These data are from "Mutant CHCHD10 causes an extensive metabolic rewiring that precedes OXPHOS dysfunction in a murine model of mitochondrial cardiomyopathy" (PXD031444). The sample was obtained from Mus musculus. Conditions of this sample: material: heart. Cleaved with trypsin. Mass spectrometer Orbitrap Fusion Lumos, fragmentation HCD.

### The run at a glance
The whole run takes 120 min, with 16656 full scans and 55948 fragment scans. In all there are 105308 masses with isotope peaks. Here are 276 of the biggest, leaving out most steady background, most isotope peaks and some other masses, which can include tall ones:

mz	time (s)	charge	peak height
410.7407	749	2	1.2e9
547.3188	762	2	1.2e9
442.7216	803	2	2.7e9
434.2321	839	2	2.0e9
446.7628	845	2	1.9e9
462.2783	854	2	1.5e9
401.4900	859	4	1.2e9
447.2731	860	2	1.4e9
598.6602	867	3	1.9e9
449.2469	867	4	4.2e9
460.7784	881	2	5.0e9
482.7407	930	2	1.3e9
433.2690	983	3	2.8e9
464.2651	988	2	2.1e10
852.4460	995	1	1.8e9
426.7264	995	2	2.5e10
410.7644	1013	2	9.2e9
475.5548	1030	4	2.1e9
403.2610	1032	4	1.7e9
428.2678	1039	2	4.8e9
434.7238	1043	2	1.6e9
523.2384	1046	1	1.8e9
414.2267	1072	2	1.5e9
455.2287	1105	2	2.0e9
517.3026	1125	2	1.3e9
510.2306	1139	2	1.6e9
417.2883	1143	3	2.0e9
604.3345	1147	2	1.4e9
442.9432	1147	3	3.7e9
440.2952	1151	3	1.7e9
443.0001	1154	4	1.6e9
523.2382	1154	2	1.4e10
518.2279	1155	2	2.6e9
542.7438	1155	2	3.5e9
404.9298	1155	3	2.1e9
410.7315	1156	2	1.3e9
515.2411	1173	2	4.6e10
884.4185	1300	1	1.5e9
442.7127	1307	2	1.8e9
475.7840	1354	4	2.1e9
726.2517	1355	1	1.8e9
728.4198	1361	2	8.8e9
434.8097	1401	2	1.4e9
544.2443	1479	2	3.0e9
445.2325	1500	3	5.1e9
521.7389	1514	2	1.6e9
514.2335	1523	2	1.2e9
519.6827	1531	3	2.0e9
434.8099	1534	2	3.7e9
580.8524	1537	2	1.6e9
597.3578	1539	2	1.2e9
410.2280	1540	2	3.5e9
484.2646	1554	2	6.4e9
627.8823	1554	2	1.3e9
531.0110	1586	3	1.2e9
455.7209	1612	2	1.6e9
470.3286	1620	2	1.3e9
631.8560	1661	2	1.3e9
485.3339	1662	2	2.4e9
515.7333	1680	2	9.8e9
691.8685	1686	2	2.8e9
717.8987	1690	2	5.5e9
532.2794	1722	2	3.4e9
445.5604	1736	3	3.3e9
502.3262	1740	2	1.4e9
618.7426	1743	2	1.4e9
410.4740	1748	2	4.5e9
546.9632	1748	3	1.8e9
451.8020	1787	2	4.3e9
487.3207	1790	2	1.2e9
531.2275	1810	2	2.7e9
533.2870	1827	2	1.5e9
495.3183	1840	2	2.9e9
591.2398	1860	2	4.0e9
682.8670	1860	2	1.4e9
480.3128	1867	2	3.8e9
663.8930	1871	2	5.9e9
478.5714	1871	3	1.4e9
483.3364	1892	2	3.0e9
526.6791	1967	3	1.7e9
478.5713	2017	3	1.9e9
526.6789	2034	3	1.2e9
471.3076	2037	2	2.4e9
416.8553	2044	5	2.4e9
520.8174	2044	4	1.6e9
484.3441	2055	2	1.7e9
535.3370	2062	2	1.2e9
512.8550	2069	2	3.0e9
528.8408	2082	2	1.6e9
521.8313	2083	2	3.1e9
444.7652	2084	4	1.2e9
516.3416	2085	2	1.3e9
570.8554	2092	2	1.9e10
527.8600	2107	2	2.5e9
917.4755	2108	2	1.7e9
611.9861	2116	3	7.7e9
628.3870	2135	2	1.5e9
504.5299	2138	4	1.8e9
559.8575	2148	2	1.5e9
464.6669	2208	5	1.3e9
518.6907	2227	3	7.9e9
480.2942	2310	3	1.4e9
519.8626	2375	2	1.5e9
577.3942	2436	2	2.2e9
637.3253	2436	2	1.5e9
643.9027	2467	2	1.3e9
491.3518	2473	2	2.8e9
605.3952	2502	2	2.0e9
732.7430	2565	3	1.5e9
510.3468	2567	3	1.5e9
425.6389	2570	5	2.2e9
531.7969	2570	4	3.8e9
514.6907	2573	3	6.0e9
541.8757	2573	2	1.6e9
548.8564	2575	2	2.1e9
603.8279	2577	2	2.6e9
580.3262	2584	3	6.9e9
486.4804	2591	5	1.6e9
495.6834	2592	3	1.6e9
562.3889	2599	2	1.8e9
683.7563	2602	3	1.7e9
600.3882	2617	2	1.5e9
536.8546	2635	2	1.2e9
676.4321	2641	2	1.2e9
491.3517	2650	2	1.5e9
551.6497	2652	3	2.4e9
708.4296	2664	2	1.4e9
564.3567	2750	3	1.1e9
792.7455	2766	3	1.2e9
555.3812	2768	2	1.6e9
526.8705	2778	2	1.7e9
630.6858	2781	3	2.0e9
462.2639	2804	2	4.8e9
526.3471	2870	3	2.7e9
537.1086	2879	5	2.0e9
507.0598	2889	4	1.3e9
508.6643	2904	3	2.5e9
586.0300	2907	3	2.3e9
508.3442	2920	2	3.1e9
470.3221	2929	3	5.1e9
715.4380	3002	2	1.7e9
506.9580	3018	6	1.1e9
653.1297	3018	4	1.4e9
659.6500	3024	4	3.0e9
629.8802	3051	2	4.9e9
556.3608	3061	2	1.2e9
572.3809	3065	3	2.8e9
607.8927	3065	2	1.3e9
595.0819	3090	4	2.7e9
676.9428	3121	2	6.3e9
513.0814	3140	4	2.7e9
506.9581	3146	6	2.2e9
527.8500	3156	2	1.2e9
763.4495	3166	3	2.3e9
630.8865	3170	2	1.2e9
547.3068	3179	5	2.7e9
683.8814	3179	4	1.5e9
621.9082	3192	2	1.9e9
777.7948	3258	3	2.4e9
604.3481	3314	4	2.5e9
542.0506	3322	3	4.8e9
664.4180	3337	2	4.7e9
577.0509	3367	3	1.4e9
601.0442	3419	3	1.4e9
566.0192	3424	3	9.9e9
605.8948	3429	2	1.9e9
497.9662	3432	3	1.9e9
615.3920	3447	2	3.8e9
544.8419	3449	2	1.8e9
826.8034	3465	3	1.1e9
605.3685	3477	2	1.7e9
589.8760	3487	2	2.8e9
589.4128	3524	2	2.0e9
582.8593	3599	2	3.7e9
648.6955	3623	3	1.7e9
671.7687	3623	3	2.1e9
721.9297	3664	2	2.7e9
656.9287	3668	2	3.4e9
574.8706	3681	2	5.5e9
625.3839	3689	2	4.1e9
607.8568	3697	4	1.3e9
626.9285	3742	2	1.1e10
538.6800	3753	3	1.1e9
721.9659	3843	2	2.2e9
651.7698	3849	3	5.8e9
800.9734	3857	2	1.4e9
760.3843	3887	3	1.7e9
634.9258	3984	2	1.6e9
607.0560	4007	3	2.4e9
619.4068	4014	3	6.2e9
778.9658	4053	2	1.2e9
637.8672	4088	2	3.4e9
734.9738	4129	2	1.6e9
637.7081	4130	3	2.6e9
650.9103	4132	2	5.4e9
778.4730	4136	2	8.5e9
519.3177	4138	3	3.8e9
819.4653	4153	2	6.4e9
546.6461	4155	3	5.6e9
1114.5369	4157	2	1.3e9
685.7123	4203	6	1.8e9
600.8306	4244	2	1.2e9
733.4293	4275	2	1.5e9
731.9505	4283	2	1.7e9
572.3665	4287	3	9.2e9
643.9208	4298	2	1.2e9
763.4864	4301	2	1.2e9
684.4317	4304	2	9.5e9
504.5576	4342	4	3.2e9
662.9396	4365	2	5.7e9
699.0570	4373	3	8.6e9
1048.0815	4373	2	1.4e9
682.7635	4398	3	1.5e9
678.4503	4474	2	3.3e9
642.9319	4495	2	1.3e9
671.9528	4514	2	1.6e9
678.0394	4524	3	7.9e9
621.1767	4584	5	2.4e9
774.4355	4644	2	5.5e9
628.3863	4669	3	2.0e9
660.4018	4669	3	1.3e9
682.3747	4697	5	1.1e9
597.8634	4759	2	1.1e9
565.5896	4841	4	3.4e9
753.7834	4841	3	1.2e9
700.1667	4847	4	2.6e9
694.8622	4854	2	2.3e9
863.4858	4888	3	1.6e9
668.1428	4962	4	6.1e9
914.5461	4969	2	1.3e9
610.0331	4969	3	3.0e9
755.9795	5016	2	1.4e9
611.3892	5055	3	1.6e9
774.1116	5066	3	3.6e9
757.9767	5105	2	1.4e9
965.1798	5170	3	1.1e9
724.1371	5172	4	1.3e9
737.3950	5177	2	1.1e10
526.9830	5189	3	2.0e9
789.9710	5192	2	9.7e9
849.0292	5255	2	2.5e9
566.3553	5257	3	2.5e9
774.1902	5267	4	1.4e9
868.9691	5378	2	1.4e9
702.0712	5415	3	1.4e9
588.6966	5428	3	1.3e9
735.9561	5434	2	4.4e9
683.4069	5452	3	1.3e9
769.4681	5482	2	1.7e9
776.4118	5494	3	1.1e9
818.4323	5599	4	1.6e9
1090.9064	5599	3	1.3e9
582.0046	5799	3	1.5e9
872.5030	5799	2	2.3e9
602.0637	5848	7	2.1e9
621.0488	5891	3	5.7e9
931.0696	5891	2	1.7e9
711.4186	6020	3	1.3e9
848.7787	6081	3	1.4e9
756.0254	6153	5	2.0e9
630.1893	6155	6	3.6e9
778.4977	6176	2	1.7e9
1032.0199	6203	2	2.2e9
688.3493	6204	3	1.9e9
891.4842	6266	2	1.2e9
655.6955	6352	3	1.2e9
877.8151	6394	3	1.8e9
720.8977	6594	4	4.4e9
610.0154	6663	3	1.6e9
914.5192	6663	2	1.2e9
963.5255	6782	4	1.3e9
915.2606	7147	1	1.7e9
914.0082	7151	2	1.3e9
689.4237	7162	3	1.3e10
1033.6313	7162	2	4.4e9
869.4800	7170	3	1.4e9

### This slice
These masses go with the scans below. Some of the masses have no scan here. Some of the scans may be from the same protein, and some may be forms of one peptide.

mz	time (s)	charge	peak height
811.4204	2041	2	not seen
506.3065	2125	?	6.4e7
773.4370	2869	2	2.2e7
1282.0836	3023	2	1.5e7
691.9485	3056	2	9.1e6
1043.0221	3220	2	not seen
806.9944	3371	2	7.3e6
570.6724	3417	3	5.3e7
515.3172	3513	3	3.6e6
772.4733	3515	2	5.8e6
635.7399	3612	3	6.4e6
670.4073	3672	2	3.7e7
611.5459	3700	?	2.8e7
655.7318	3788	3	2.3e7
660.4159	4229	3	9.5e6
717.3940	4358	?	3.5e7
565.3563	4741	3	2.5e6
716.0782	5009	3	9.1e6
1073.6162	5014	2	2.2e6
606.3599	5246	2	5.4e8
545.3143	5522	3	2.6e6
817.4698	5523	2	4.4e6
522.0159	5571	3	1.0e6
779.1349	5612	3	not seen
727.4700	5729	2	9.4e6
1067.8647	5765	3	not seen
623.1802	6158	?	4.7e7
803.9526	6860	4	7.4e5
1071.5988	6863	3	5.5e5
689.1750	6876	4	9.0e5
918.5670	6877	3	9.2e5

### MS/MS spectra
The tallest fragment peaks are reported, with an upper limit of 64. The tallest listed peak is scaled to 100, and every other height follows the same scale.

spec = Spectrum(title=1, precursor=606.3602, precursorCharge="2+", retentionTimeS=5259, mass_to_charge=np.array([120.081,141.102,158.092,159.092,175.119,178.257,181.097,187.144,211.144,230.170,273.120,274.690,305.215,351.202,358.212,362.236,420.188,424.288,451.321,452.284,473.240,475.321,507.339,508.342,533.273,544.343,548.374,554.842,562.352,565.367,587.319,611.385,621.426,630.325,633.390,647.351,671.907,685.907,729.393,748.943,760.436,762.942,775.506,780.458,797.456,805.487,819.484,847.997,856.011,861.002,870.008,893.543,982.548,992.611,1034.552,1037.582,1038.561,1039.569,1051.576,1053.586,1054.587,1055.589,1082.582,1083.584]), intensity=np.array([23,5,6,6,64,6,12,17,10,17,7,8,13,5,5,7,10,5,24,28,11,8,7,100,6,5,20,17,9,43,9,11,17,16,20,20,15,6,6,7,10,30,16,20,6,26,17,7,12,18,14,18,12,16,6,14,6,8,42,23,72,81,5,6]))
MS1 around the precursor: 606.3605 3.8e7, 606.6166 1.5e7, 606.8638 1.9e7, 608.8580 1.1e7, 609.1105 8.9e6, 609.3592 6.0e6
Peak annotations: y1 (175.119); b2 (565.367); b1 (452.284); F immonium (120.081); y5 (647.351); b4 (775.506); y5-NH3 (630.325); intact tag (305.215); int PLFD (473.240); y3-NH3 (420.188); y6 (760.436); y2-NH3 (273.120); y4-NH3 (533.273); y1-NH3 (158.092); a1 (424.288); int PLF (358.212)
Putative peptide: [TMTpro]-FLPLFDR (0.99)
From: 10 kDa heat shock protein, mitochondrial (Hspe1, Q64433)

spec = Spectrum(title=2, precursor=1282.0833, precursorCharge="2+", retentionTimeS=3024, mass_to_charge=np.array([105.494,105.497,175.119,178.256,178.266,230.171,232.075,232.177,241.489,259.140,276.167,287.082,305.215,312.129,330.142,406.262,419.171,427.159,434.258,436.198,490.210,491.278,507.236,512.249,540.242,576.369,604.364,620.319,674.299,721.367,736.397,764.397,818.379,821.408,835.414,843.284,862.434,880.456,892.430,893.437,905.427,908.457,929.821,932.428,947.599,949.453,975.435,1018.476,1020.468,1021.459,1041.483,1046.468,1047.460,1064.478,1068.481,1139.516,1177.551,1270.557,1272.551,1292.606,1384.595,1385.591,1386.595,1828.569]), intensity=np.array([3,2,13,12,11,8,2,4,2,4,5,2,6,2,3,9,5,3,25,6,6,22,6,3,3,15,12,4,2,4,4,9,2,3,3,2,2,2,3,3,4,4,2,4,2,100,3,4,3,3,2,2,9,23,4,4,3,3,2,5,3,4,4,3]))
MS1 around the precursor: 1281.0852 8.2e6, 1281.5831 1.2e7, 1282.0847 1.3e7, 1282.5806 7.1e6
Peak annotations: -
Putative peptide: unassigned

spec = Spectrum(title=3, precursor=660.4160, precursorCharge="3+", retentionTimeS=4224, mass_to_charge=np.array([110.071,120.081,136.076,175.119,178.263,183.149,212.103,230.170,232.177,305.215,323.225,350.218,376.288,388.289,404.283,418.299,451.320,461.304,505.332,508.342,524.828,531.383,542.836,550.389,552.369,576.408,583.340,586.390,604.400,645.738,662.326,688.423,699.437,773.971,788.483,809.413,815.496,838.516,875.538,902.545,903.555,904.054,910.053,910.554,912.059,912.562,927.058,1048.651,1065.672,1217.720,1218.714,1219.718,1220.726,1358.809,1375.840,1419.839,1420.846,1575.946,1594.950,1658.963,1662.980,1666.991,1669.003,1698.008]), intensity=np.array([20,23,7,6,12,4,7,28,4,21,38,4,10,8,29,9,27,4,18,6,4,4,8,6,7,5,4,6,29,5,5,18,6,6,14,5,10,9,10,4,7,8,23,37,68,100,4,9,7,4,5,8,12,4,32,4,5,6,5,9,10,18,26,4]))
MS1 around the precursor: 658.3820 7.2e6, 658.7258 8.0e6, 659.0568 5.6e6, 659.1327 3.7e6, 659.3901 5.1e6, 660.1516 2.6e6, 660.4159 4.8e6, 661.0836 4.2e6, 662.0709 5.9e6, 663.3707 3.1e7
Peak annotations: y9 (1375.840); b3 (604.400); b1 (404.283); y1 (451.320); F immonium (120.081); intact tag (305.215); b2 (505.332); y9 2+ (688.423); y11 2+ (788.483); b5 (815.496); a1 (376.288); y4-NH3 (838.516); y6-NH3 (1048.651); y6 (1065.672); y2 (552.369); b3-H2O (586.390); y11 (1575.946); y3 (699.437); a3 (576.408); y6-NH3 2+ (524.828); y3 2+ (350.218); y9-NH3 (1358.809)
Putative peptide: [TMTpro]-VTVPNVPIRFTK[TMTpro] (0.99)
From: Adiponectin (Adipoq, Q60994)

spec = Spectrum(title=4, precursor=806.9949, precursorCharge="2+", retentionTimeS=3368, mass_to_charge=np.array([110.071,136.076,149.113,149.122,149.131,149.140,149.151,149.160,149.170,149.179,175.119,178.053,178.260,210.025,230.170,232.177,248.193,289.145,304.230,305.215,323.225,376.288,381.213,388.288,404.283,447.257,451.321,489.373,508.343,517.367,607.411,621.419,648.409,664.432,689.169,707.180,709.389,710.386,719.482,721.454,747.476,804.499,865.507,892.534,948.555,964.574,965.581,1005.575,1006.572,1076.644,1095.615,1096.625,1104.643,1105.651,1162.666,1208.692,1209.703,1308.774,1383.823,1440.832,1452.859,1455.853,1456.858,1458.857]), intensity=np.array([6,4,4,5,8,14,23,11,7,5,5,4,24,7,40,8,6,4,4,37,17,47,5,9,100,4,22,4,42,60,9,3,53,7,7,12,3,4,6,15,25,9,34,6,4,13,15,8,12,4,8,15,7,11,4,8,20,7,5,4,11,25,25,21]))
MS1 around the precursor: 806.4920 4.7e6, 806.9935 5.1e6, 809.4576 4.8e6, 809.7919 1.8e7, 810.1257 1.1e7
Peak annotations: b1 (404.283); b2 (517.367); b3 (648.409); a1 (376.288); y2 (508.343); intact tag (305.215); y7 (865.507); b4 (747.476); y1 (451.321); y10 isotope (1209.703); y8 isotope (965.581); y9 isotope (1096.625); y5 (721.454); y8 (964.574); b8 isotope (1006.572); b9 isotope (1105.651); y3 (607.411); b5 (804.499); y10 (1208.692); b8 (1005.575); y9 (1095.615); b9 (1104.643); y4 (664.432); a4 (719.482); a9 (1076.644); b7 (948.555); a2 (489.373)
Putative peptide: [TMTpro]-VIMVGSGGVGK[TMTpro] selected as M+1 (0.90)
From: Ras-related protein Ral-A (Rala, P63321) (or a close relative)

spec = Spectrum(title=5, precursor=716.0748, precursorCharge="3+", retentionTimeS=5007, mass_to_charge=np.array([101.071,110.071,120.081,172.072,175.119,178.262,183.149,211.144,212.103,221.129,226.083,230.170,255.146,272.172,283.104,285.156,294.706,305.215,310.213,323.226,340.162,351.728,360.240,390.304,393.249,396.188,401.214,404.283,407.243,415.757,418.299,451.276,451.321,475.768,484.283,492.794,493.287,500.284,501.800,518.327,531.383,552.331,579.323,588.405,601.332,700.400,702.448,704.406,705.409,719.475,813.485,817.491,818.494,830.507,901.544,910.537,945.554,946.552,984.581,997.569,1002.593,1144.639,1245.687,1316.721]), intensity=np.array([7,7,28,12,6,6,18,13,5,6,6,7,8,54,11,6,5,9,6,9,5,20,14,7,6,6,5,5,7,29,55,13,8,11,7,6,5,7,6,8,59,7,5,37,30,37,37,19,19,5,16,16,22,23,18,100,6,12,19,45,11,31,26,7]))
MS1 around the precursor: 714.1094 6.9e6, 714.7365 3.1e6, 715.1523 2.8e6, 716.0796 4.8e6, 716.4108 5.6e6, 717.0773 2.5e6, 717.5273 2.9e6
Peak annotations: y8 (910.537); b2 (531.383); b1 (418.299); y2 (272.172); y9 (997.569); b3 (588.405); b4 (702.448); y6 (700.400); y10 (1144.639); y5 (601.332); F immonium (120.081); y11 (1245.687); b5 (830.507); b7-H2O (984.581); b6 (901.544); int PI-CO (183.149); y7 (813.485); int PI (211.144); int GN (172.072); b7 (1002.593); intact tag (305.215); y2-NH3 (255.146); Q immonium (101.071); y4 (500.284); a1 (390.304); y7 2+ (407.243); y12 (1316.721); y1 (175.119); int PIV (310.213); int LGN (285.156); y3 (401.214)
Putative peptide: [TMTpro]-LLGNQATFSPIVTVEPR (0.90)
From: Ankyrin-1 (Ank1, Q02357)

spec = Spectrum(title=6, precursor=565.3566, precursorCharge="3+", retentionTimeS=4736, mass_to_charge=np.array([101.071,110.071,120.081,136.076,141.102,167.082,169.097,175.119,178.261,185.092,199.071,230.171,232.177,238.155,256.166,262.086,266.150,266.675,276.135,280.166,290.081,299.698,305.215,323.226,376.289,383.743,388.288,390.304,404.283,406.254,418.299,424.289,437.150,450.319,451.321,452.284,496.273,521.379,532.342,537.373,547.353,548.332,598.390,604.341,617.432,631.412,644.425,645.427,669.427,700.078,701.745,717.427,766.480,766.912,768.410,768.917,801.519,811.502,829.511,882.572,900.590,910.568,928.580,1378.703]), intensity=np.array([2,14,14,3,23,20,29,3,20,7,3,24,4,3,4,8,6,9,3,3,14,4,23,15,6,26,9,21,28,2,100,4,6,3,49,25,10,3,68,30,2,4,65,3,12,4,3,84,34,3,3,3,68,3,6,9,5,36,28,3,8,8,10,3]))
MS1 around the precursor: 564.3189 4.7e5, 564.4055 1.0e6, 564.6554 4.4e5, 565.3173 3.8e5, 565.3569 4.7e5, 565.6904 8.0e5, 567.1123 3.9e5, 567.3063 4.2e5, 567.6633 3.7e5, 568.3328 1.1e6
Peak annotations: b3 (645.427); b2 (532.342); y4 (766.480); y2 (598.390); y1 (451.321); b5-H2O (811.502); y3 (669.427); int PA (169.097); b1 (404.283); b5 (829.511); y4 2+ (383.743); intact tag (305.215); int PA-CO (141.102); int PS-H2O (167.082); F immonium (120.081); a3 (617.432); b6 (928.580); b6-H2O (910.568); a6 (900.590); int PS (185.092); a1 (376.289); a5 (801.519); y2 2+ (299.698); Q immonium (101.071)
Putative peptide: [TMTpro]-VQLPSVPAFK[TMTpro] (0.99)
From: Agrin (Agrn, A2ASQ1)

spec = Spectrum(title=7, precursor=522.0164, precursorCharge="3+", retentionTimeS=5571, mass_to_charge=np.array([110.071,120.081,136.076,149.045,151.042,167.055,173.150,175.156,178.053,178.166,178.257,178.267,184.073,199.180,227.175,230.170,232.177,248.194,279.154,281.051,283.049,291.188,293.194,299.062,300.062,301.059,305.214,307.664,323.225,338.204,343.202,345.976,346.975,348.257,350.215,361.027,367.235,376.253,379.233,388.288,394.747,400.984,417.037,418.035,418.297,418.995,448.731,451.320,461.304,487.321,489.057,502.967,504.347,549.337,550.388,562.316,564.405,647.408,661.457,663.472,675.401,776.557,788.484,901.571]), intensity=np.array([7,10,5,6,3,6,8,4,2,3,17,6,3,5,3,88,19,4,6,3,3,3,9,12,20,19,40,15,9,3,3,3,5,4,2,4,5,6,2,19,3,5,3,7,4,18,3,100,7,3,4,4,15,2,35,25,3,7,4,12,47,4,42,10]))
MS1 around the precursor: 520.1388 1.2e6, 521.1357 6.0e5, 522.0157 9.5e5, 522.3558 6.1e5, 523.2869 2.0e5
Peak annotations: y1 (451.320); b4 (675.401); b5 (788.484); intact tag (305.214); y2 (550.388); b3 (562.316); y3 (663.472); b6 (901.571); a4 (647.408); b1 (376.253); a1 (348.257); y4 (776.557)
Putative peptide: [TMTpro]-AEGILLLVK[TMTpro] (0.99)
From: Protein mono-ADP-ribosyltransferase PARP4 (Parp4, E9PYK3)

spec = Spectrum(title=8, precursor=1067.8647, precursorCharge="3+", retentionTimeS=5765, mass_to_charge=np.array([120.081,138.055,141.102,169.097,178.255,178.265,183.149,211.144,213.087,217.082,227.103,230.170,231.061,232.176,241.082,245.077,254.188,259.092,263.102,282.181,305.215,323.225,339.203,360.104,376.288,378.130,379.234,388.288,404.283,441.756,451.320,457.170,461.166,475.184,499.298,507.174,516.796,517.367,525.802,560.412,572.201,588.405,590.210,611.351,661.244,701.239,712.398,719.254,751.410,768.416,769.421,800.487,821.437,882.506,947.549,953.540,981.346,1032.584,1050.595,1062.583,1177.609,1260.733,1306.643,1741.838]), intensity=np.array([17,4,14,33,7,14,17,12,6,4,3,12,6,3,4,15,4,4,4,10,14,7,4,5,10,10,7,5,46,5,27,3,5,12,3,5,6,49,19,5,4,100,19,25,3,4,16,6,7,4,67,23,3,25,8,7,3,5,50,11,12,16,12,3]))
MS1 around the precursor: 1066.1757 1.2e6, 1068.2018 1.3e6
Peak annotations: b3 (588.405); y4 (769.421); y7 (1050.595); b2 (517.367); b1 (404.283); int AP (169.097); y1 (451.320); y5 (882.506); y2 (611.351); b5 (800.487); y7 2+ (525.802); int PDFDD (590.210); int PL-CO (183.149); F immonium (120.081); y3 (712.398); y9 (1260.733); int DE (245.077); int AP-CO (141.102); intact tag (305.215); int PL (211.144); b9 (1306.643); int PDFD (475.184); b8 (1177.609); b7 (1062.583); int DFD (378.130); int LAP (282.181); a1 (376.288); b6 (947.549); y4-H2O (751.410); int PLPA (379.234); y6 (953.540); int DD (231.061); y7-H2O 2+ (516.796); int PD (213.087); int PDFDDE (719.254); int DDE (360.104); y7-H2O (1032.584); y5 2+ (441.756); int FDDE (507.174); a3 (560.412); int PAIG (339.203); int DE-CO (217.082); int EE-H2O (241.082); int DF (263.102); int EE (259.092); int EP (227.103)
Putative peptide: [TMTpro]-VLAPDFDDEFDDEEPLPAIGTC[Carbamidomethyl]K[TMTpro] (0.99)
From: Formin-binding protein 1 (Fnbp1, Q80TY0)

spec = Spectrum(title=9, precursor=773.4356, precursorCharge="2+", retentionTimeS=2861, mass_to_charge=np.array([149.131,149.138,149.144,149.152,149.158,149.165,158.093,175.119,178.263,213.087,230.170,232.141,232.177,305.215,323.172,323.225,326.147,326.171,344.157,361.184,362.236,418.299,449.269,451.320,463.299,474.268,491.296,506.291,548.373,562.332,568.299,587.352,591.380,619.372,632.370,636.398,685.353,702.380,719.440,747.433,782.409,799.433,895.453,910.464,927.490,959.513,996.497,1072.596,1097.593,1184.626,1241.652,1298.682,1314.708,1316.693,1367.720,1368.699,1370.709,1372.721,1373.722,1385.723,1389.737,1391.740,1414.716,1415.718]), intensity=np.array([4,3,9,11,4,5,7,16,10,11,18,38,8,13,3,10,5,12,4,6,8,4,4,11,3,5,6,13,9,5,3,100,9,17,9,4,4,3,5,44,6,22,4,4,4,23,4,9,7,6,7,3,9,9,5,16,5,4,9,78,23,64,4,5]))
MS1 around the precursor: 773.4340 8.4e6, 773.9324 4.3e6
Peak annotations: y5 (587.352); b5 (747.433); y2 (232.141); b7 (959.513); y7 (799.433); b4 (619.372); y1 (175.119); b3 (506.291); intact tag (305.215); int PDL (326.171); int PD (213.087); a4 (591.380); b8 (1072.596); b1 (362.236); y10 (1097.593); y1-NH3 (158.093); y11 (1184.626); y3 (361.184); y7-NH3 (782.409); a5 (719.440); y4 (474.268); b2 (449.269); y3-NH3 (344.157); y6-NH3 (685.353); y8 (927.490); y8-NH3 (910.464); y6 (702.380); int PDLIE (568.299)
Putative peptide: [TMTpro]-GSGLQPDLIEGR (0.99)
From: Ankyrin-1 (Ank1, Q02357)

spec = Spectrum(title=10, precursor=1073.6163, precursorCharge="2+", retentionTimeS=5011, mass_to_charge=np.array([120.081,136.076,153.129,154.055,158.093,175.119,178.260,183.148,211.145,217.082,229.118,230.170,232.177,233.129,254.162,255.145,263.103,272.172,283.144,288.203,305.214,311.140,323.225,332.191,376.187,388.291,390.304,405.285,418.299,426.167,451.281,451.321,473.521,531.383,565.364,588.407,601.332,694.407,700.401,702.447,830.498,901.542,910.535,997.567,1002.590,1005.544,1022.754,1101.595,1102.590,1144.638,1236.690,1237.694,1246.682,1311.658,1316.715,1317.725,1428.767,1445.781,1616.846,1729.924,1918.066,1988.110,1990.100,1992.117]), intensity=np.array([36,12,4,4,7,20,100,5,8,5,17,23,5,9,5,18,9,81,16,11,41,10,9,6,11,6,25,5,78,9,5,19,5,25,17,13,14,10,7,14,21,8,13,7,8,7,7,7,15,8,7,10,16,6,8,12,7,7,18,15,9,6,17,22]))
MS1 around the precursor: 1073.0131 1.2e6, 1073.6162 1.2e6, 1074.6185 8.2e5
The same neutral mass as scan 5, at another charge and at about the same time. Shared peaks include scan 5's y1, y2, y5, y6, y8, y9, y10 and y12.
Peak annotations: y2 (272.172); b1 (418.299); intact tag (305.214); F immonium (120.081); a1 (390.304); b2 (531.383); b5 (830.498); y1 (175.119); y2-NH3 (255.145); int VE (229.118); b4 (702.447); y5 (601.332); y8 (910.535); b3 (588.407); y12 isotope (1317.725); b9 isotope (1237.694); y12 (1316.715); y10 (1144.638); b6 (901.542); b7 (1002.590); int PI (211.145); y9 (997.567); y1-NH3 (158.093); b9 (1236.690); y6 (700.401); int PI-CO (183.148); y2-H2O (254.162)
Putative peptide: [TMTpro]-LLGNQATFSPIVTVEPR (0.99)
From: Ankyrin-1 (Ank1, Q02357)

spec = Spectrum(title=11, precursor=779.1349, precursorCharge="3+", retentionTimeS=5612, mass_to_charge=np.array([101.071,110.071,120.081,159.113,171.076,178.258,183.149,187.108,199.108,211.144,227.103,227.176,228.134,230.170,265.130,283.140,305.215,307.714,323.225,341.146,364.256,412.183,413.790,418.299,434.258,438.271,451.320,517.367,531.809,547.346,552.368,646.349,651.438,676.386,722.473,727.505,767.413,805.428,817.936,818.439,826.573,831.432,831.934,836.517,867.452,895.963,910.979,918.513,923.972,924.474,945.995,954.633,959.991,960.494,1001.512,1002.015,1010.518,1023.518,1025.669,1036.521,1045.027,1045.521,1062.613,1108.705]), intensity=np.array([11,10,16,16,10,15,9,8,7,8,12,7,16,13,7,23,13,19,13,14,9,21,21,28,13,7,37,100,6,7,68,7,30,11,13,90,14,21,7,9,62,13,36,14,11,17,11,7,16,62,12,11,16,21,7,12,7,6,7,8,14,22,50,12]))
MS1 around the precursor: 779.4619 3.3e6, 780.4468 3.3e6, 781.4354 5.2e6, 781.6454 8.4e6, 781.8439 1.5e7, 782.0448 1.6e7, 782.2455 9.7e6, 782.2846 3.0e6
Peak annotations: b2 (517.367); b4 (727.505); y2 (552.368); b5 (826.573); y7 (1062.613); y1 (451.320); y3 (651.438); b1 (418.299); int PENA (412.183); int VQ (228.134); F immonium (120.081); int PEN (341.146); y5 (836.517); y4 (722.473); intact tag (305.215); int PE (227.103); b8-H2O (1108.705); Q immonium (101.071); b6 (954.633); int PL-CO (183.149); int PL (211.144); int PE-CO (199.108); int PLVQ (438.271); b7 (1025.669); y7 2+ (531.809)
Putative peptide: [TMTpro]-LVPLVQATFPENAVTK[TMTpro] (0.99)
From: Ankyrin-1 (Ank1, Q02357)

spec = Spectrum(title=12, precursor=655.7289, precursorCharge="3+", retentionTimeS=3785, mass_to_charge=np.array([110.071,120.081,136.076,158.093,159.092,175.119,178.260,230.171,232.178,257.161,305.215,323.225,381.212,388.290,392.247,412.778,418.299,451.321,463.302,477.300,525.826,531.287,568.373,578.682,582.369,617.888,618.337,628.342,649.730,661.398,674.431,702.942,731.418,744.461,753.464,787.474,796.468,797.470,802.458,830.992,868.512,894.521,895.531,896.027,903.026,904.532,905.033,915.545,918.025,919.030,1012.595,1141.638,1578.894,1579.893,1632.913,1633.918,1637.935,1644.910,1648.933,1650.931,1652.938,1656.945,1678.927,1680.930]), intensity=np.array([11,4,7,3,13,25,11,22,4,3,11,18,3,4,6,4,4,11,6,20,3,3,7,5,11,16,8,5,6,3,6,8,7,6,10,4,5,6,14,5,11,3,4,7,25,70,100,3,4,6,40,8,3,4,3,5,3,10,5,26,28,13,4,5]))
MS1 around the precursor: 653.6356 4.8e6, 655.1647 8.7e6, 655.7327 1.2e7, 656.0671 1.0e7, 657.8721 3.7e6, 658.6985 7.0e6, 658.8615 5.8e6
Peak annotations: y9 (1012.595); y1 (175.119); b3 2+ (477.300); b6 2+ (617.888); y7 (802.458); W immonium (159.092); b5 2+ (582.369); intact tag (305.215); b9 2+ (753.464); y10 (1141.638); y5 (618.337); b8 2+ (702.942); y6 (731.418); b7 2+ (674.431); b9-H2O 2+ (744.461); prec-H2O 3+ (649.730); b1 (392.247); b2 2+ (412.778); y11 2+ (787.474); b4 2+ (525.826); y8 (915.545); y2-NH3 (257.161); y1-NH3 (158.093)
Putative peptide: [TMTpro]-SK[TMTpro]EPIALGTWVR (0.99)
From: Agrin (Agrn, A2ASQ1)

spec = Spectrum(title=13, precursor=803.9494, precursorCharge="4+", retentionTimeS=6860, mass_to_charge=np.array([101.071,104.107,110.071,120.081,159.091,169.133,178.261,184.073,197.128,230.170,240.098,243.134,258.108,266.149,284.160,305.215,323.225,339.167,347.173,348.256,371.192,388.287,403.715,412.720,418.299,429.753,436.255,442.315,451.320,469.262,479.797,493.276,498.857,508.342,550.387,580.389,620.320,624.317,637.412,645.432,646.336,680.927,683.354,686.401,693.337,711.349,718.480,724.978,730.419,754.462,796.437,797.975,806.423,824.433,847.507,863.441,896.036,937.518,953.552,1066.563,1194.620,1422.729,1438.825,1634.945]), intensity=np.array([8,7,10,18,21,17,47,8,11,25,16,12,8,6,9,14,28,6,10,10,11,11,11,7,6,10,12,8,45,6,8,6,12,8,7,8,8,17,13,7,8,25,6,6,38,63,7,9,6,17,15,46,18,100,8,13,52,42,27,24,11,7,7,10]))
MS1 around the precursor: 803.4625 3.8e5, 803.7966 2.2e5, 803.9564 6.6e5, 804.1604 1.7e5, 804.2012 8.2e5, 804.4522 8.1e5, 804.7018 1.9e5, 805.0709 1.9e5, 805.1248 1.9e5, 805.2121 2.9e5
Peak annotations: b5 (824.433); b4 (711.349); y10 2+ (896.036); y8 2+ (797.975); y1 (451.320); b6 (937.518); b4-H2O (693.337); y11 2+ (953.552); y6 2+ (680.927); b7 (1066.563); b5-H2O (806.423); F immonium (120.081); b3 (624.317); y7 2+ (754.462); int PV-CO (169.133); int EQ-H2O (240.098); a5 (796.437); intact tag (305.215); y5 2+ (637.412); b1 (436.255); int IE (243.134); y3 2+ (498.857); b8 (1194.620); int PV (197.128); int IEQ (371.192); int PVS (284.160); y4 2+ (580.389); int EQ (258.108); y2 2+ (442.315); Q immonium (101.071); y9 2+ (847.507); b10 (1422.729); int PVS-H2O (266.149); b2 (493.276); a4 (683.354)
Putative peptide: [TMTpro]-MGMSIIEQLDPVSFSNYLK[TMTpro]K[TMTpro] (0.90)
From: Protein MEMO1 (Memo1, Q91VH6)

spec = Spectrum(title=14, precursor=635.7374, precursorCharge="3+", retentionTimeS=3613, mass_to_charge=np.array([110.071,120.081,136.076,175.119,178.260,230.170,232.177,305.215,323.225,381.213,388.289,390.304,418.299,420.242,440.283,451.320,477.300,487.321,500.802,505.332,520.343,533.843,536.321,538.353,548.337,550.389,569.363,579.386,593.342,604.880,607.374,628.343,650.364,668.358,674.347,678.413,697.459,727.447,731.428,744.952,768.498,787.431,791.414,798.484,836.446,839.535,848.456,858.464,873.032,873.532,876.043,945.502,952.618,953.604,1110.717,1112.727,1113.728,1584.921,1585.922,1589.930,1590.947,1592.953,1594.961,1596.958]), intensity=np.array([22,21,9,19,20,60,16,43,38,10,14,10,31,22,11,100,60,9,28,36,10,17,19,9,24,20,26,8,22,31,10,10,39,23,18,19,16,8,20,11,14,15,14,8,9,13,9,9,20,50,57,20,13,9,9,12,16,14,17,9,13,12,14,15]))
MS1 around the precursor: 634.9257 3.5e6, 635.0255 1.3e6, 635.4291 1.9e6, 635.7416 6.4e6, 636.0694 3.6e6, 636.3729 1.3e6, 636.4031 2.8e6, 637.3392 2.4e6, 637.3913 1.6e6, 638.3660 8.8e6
Peak annotations: y1 (451.320); b3 2+ (477.300); intact tag (305.215); b6 2+ (604.880); b5 2+ (569.363); F immonium (120.081); y2 (550.389); b7 2+ (678.413); b4 2+ (533.843); y3 (697.459); y4 (768.498); y5 (839.535); y6 (952.618); b3 (953.604)
Putative peptide: [TMTpro]-K[TMTpro]TDIAAFVK[TMTpro] (0.99)
From: Dual specificity mitogen-activated protein kinase kinase 3 (Map2k3, O09110)

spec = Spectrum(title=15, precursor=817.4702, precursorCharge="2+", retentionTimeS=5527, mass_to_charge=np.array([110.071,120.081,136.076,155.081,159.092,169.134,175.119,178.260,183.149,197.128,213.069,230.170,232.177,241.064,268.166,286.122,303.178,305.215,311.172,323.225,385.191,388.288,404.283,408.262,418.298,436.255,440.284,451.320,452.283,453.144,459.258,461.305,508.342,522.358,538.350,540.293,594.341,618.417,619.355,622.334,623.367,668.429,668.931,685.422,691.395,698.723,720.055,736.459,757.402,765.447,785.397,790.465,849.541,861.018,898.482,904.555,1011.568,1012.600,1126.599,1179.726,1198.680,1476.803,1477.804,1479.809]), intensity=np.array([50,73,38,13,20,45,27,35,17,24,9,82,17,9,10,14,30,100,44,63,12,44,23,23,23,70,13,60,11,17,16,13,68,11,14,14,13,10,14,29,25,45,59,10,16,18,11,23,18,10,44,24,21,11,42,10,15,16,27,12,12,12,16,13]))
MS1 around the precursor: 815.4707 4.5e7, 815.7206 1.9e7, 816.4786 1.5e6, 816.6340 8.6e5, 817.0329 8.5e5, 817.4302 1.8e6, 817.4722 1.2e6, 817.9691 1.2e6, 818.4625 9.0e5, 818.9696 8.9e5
Peak annotations: intact tag (305.215); b1 (436.255); y2 (508.342); y1 (451.320); b3 (785.397); b4 (898.482); Y immonium (136.076); b2 (622.334); b6 (1126.599); y3 (623.367); y4 (736.459); a1 (408.262); y5 (849.541); W immonium (159.092); a3 (757.402); y6 (1012.600); b5 (1011.568); a2 (594.341); y7 (1198.680)
Putative peptide: [TMTpro]-MWYLLDGK[TMTpro] (0.99)
From: Large ribosomal subunit protein uL13m (Mrpl13, Q9D1P0)

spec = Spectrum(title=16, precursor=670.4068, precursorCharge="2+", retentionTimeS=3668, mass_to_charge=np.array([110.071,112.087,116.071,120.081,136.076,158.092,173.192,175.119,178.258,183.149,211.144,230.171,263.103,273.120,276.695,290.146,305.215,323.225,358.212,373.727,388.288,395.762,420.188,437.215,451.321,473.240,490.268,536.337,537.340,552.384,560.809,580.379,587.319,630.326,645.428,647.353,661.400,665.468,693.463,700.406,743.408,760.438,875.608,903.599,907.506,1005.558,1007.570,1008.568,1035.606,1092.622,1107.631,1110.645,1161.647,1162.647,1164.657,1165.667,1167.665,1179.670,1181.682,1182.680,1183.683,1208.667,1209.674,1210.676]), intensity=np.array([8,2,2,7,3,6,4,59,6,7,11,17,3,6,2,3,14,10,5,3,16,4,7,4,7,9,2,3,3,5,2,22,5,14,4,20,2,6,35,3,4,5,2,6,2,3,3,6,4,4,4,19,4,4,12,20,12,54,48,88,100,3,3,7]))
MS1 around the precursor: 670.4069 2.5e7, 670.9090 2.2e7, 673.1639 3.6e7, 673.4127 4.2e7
Against scan 1, this peptide measures about 128.09 Da heavier. Shared peaks include that scan's y1, y5 and y6. Shifted by that mass: scan 1's b1 to 580.379 (b2 here), b2 to 693.463 (b3 here), b4 to 903.599 (b5 here).
Peak annotations: y1 (175.119); b3 (693.463); b2 (580.379); y5 (647.353); y5-NH3 (630.326); intact tag (305.215); int PLFD (473.240); F immonium (120.081); y3-NH3 (420.188); b5 (903.599); a3 (665.468); y1-NH3 (158.092); y2-NH3 (273.120); int FLP (358.212); y6 (760.438); a2 (552.384); b4 2+ (395.762); y3 (437.215); y6-NH3 (743.408); y2 (290.146); a5 (875.608); y7 (907.506); R-NH3 immonium (112.087); prec-H2O 2+ (661.400)
Putative peptide: K[TMTpro]FLPLFDR (0.70); [TMTpro]-KFLPLFDR (0.25)
From: 10 kDa heat shock protein, mitochondrial (Hspe1, Q64433)

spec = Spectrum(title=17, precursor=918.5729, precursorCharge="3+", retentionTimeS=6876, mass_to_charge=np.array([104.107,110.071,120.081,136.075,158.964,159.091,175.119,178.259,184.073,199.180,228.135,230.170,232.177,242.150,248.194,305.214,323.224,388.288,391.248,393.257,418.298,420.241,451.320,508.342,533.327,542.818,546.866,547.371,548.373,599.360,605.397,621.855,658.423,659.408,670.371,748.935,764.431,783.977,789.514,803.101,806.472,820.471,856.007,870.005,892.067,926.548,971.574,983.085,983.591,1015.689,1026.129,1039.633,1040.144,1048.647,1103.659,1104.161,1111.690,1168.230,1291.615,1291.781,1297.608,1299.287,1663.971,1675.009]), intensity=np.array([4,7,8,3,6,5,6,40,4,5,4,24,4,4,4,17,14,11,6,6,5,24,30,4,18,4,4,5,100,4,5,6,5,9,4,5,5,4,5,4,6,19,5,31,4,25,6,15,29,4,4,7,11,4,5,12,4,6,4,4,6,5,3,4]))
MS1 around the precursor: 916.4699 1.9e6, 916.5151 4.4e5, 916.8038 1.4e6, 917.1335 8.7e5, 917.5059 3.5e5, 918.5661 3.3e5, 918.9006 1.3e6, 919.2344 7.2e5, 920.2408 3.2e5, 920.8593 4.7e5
Peak annotations: y2 (548.373); b13 2+ (870.005); y1 (451.320); b15 2+ isotope (983.591); b14 2+ (926.548); b1 (420.241); b12 2+ (820.471); b2 (533.327); intact tag (305.214); b15 2+ (983.085); y3-NH3 (659.408); b16 2+ (1039.633); b6 (971.574); b8 2+ (621.855); y3-H2O (658.423); y4 (789.514); b17 2+ (1103.659); y6 2+ (508.342); y6 (1015.689); y13 2+ (892.067); int NI (228.135); int LQ (242.150)
Putative peptide: [TMTpro]-DIPLLDRDNIGLVLLLQPK[TMTpro] (0.90)
From: Protein angel homolog 2 (Angel2, Q8K1C0)

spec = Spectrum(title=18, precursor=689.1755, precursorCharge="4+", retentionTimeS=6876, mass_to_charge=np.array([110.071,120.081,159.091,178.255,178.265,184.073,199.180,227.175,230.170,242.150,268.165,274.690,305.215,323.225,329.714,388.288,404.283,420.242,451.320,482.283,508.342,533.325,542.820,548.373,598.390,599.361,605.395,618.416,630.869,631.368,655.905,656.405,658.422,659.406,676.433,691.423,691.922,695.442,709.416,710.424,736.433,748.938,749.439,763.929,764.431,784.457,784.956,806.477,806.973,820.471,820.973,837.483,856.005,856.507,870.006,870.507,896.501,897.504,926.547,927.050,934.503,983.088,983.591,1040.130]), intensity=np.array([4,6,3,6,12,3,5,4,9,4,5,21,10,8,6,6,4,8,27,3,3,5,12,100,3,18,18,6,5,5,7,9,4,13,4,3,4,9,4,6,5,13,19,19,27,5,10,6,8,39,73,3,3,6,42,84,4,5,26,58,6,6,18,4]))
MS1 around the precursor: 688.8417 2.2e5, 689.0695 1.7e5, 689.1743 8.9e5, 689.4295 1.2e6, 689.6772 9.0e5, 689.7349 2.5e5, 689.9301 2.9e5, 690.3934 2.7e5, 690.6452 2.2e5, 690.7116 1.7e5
The same neutral mass as scan 17, at another charge and at about the same time. Shared peaks include that scan's b2, b12 2+, b13 2+, b14 2+, b15 2+, y1, y2 and y6 2+.
Peak annotations: y2 (548.373); b13 2+ isotope (870.507); b12 2+ isotope (820.973); b13 2+ (870.006); b12 2+ (820.471); y1 (451.320); b11 2+ isotope (764.431); b14 2+ (926.547); y2 2+ (274.690); b11 2+ (763.929); y3-NH3 (659.406); intact tag (305.215); b1 (420.242); b15 2+ (983.088); b2 (533.325); y3-H2O (658.422); y3 (676.433); y6 2+ (508.342)
Putative peptide: [TMTpro]-DIPLLDRDNIGLVLLLQPK[TMTpro] (0.99)
From: Protein angel homolog 2 (Angel2, Q8K1C0)

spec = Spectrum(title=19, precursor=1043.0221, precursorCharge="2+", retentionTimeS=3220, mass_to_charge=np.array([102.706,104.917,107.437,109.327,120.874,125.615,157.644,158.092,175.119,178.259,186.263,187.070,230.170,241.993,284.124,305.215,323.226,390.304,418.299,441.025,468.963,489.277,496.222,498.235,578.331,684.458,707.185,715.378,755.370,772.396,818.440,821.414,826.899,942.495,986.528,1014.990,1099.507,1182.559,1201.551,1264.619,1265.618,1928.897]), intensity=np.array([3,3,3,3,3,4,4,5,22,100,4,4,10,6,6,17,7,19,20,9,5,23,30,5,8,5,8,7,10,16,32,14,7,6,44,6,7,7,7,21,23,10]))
Peak annotations: y10 (986.528); y5 (489.277); y12 isotope (1265.618); y1 (175.119); y12 (1264.619); b1 (418.299); a1 (390.304); intact tag (305.215); y8 (772.396); b4 (821.414); y8-NH3 (755.370); b2 (578.331); b6 (1099.507); y7 (715.378); int GPE (284.124); y1-NH3 (158.092); int EG (187.070)
Putative peptide: [TMTpro]-LC[Carbamidomethyl]QDYDTIGPEGGSLR (0.99)
From: Ankyrin-1 (Ank1, Q02357)

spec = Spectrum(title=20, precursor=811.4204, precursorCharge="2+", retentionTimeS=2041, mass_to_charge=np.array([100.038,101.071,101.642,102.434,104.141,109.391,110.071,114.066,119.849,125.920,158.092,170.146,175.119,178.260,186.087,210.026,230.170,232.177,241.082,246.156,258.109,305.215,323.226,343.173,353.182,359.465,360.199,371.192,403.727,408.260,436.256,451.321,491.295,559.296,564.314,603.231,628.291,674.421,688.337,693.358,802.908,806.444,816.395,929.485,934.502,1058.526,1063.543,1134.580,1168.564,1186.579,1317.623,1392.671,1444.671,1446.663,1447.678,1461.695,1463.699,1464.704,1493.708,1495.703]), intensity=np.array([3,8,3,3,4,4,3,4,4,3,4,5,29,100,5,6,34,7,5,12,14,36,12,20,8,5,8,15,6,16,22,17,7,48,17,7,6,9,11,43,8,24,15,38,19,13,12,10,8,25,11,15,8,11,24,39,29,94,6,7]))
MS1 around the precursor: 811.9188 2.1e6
Peak annotations: y5 (559.296); b3 (693.358); y8 (929.485); intact tag (305.215); y1 (175.119); y10 (1186.579); b4 (806.444); b1 (436.256); y3-NH3 (343.173); b5 (934.502); b2 (564.314); a1 (408.260); int QEL (371.192); y7 (816.395); int QE (258.109); y9 (1058.526); y2 (246.156); b6 (1063.543); y6 (688.337); b7 (1134.580); y10-H2O (1168.564); prec-NH3 2+ (802.908); int QEL-H2O (353.182); y3 (360.199); Q immonium (101.071); int NA (186.087); y1-NH3 (158.092)
Putative peptide: [TMTpro]-MQELQEAQNAR (0.99)
From: Tight junction protein 2 (Tjp2, Q9Z0U1)

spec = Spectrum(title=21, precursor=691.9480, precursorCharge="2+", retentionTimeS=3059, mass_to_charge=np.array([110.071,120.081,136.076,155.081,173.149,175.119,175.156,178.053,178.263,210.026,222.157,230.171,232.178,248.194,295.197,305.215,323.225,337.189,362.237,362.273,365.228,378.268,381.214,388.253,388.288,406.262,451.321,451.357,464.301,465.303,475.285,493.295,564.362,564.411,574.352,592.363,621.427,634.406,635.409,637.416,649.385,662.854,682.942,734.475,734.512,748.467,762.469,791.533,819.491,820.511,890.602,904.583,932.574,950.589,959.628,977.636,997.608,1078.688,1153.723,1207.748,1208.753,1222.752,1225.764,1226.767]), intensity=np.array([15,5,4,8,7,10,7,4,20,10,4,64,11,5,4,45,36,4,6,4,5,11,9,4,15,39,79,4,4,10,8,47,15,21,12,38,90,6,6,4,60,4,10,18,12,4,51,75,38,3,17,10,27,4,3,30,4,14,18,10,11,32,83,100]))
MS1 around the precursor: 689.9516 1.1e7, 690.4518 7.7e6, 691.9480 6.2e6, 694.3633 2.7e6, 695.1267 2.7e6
Peak annotations: y3 (621.427); y1 (451.321); y5 (791.533); b4 (649.385); b5 (762.469); b2 (493.295); intact tag (305.215); b1 (406.262); b3 (592.363); b6 (819.491); y7 (977.636); b7 (932.574); y2 (564.411); a5 (734.475); y6 (890.602); b3-H2O (574.352); y4 (734.512); a1 (378.268); a2 (465.303); prec-H2O 2+ (682.942); a7 (904.583); b2-H2O (475.285); y7-H2O (959.628)
Putative peptide: [TMTpro]-TSVGIGLK[TMTpro] (0.99)
From: Agrin (Agrn, A2ASQ1)

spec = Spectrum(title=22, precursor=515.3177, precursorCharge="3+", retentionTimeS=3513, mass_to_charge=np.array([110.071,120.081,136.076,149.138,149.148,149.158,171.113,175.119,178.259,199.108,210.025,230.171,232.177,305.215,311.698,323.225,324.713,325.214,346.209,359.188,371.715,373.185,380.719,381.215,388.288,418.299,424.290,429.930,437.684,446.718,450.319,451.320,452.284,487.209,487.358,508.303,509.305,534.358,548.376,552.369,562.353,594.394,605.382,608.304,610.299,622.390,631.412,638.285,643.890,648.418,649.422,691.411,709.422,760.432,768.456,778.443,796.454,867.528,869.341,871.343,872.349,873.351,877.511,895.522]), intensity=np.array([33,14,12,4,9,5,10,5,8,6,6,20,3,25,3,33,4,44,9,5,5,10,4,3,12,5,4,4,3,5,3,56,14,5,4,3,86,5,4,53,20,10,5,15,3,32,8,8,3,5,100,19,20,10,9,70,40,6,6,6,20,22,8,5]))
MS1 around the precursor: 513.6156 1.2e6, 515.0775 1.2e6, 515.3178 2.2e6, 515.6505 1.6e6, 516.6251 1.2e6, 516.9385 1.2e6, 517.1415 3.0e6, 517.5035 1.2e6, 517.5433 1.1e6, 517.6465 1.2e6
Peak annotations: y3 (649.422); b2 (509.305); b5-H2O (778.443); y1 (451.320); y2 (552.369); y3 2+ (325.214); b5 (796.454); b3 (622.390); intact tag (305.215); b4 (709.422); b4-H2O (691.411); b1 (452.284); F immonium (120.081); int GI (171.113); a3 (594.394); a5 (768.456); y3-H2O (631.412); b6-H2O (877.511); a6 (867.528); int PT (199.108); y2-H2O (534.358); b6 (895.522); a1 (424.290)
Putative peptide: [TMTpro]-FGISSVPTK[TMTpro] (0.99)
From: SAP domain-containing ribonucleoprotein (Sarnp, Q9D1J3)

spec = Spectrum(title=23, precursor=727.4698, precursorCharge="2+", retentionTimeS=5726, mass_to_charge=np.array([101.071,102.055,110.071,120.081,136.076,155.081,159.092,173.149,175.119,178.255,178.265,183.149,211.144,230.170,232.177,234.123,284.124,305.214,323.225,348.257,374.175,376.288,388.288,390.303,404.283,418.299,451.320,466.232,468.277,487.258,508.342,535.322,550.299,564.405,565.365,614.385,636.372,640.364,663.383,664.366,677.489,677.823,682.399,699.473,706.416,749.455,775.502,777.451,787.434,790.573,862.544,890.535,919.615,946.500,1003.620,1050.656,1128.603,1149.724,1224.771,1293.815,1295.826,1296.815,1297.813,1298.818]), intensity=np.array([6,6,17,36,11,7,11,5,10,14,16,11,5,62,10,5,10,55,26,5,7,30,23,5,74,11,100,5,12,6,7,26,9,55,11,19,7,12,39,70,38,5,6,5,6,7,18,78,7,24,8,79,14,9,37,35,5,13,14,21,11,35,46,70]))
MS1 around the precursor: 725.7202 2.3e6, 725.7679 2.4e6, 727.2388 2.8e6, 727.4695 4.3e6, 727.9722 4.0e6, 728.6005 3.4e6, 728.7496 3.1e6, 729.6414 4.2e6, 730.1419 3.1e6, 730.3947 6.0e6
Peak annotations: y1 (451.320); b5 (890.535); b4 (777.451); b1 (404.283); b3 (664.366); y2 (564.405); intact tag (305.214); y3 (677.489); b6 (1003.620); y6 (1050.656); a1 (376.288); b2 (535.322); y4 (790.573); y5 (919.615); a5 (862.544); a4 (749.455); a3 (636.372); int MEL (374.175); E immonium (102.055); int MELL (487.258)
Putative peptide: [TMTpro]-VMELLLK[TMTpro] (0.98)
From: Ankyrin-1 (Ank1, Q02357) (or a close relative)

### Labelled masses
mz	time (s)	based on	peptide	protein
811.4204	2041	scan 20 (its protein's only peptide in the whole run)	[TMTpro]-MQELQEAQNAR	Tjp2 (rests on one peptide)
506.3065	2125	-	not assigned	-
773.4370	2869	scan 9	[TMTpro]-GSGLQPDLIEGR	Ank1
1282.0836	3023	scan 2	not assigned	-
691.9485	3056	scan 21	[TMTpro]-TSVGIGLK[TMTpro]	Agrn
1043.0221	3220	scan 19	[TMTpro]-LC[Carbamidomethyl]QDYDTIGPEGGSLR	Ank1
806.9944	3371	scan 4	[TMTpro]-VIMVGSGGVGK[TMTpro] selected as M+1	Rala (or a close relative)
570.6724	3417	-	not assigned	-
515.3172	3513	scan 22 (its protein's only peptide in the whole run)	[TMTpro]-FGISSVPTK[TMTpro]	Sarnp (rests on one peptide)
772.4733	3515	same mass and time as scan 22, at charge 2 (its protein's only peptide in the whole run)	[TMTpro]-FGISSVPTK[TMTpro]	Sarnp (rests on one peptide)
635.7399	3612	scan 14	[TMTpro]-K[TMTpro]TDIAAFVK[TMTpro]	Map2k3
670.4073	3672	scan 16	K[TMTpro]FLPLFDR (site uncertain)	Hspe1
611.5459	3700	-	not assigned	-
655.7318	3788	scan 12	[TMTpro]-SK[TMTpro]EPIALGTWVR	Agrn
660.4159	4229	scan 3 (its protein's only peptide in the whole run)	[TMTpro]-VTVPNVPIRFTK[TMTpro]	Adipoq (rests on one peptide)
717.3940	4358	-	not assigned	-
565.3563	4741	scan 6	[TMTpro]-VQLPSVPAFK[TMTpro]	Agrn
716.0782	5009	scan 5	[TMTpro]-LLGNQATFSPIVTVEPR	Ank1
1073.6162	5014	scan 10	[TMTpro]-LLGNQATFSPIVTVEPR	Ank1
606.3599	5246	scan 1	[TMTpro]-FLPLFDR	Hspe1
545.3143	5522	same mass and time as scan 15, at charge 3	[TMTpro]-MWYLLDGK[TMTpro]	Mrpl13
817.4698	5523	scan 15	[TMTpro]-MWYLLDGK[TMTpro]	Mrpl13
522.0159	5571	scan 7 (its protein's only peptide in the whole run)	[TMTpro]-AEGILLLVK[TMTpro]	Parp4 (rests on one peptide)
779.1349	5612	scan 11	[TMTpro]-LVPLVQATFPENAVTK[TMTpro]	Ank1
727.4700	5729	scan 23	[TMTpro]-VMELLLK[TMTpro]	Ank1 (or a close relative)
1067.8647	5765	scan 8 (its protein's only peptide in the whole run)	[TMTpro]-VLAPDFDDEFDDEEPLPAIGTC[Carbamidomethyl]K[TMTpro]	Fnbp1 (rests on one peptide)
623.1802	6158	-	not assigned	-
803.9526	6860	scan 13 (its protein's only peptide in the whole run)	[TMTpro]-MGMSIIEQLDPVSFSNYLK[TMTpro]K[TMTpro]	Memo1 (rests on one peptide)
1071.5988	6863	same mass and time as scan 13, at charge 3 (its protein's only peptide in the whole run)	[TMTpro]-MGMSIIEQLDPVSFSNYLK[TMTpro]K[TMTpro]	Memo1 (rests on one peptide)
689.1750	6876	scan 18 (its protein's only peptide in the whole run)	[TMTpro]-DIPLLDRDNIGLVLLLQPK[TMTpro]	Angel2 (rests on one peptide)
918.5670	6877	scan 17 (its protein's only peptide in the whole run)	[TMTpro]-DIPLLDRDNIGLVLLLQPK[TMTpro]	Angel2 (rests on one peptide)

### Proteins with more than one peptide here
- Scans 1 and 16: 2 peptides of 10 kDa heat shock protein, mitochondrial (Hspe1, Q64433). These scans cover residues 8-15 of its 102 residues.
- Scans 5, 9, 10, 11, 19 and 23: 5 peptides of Ankyrin-1 (Ank1, Q02357). These scans cover residues 382-388, 1065-1080, 1083-1098, 1117-1133 and 1835-1846 of its 1862 residues. 1 of the peptides could also come from a close relative.
- Scans 6, 12 and 21: 3 peptides of Agrin (Agrn, A2ASQ1). These scans cover residues 1251-1260, 1392-1399 and 1597-1608 of its 1950 residues.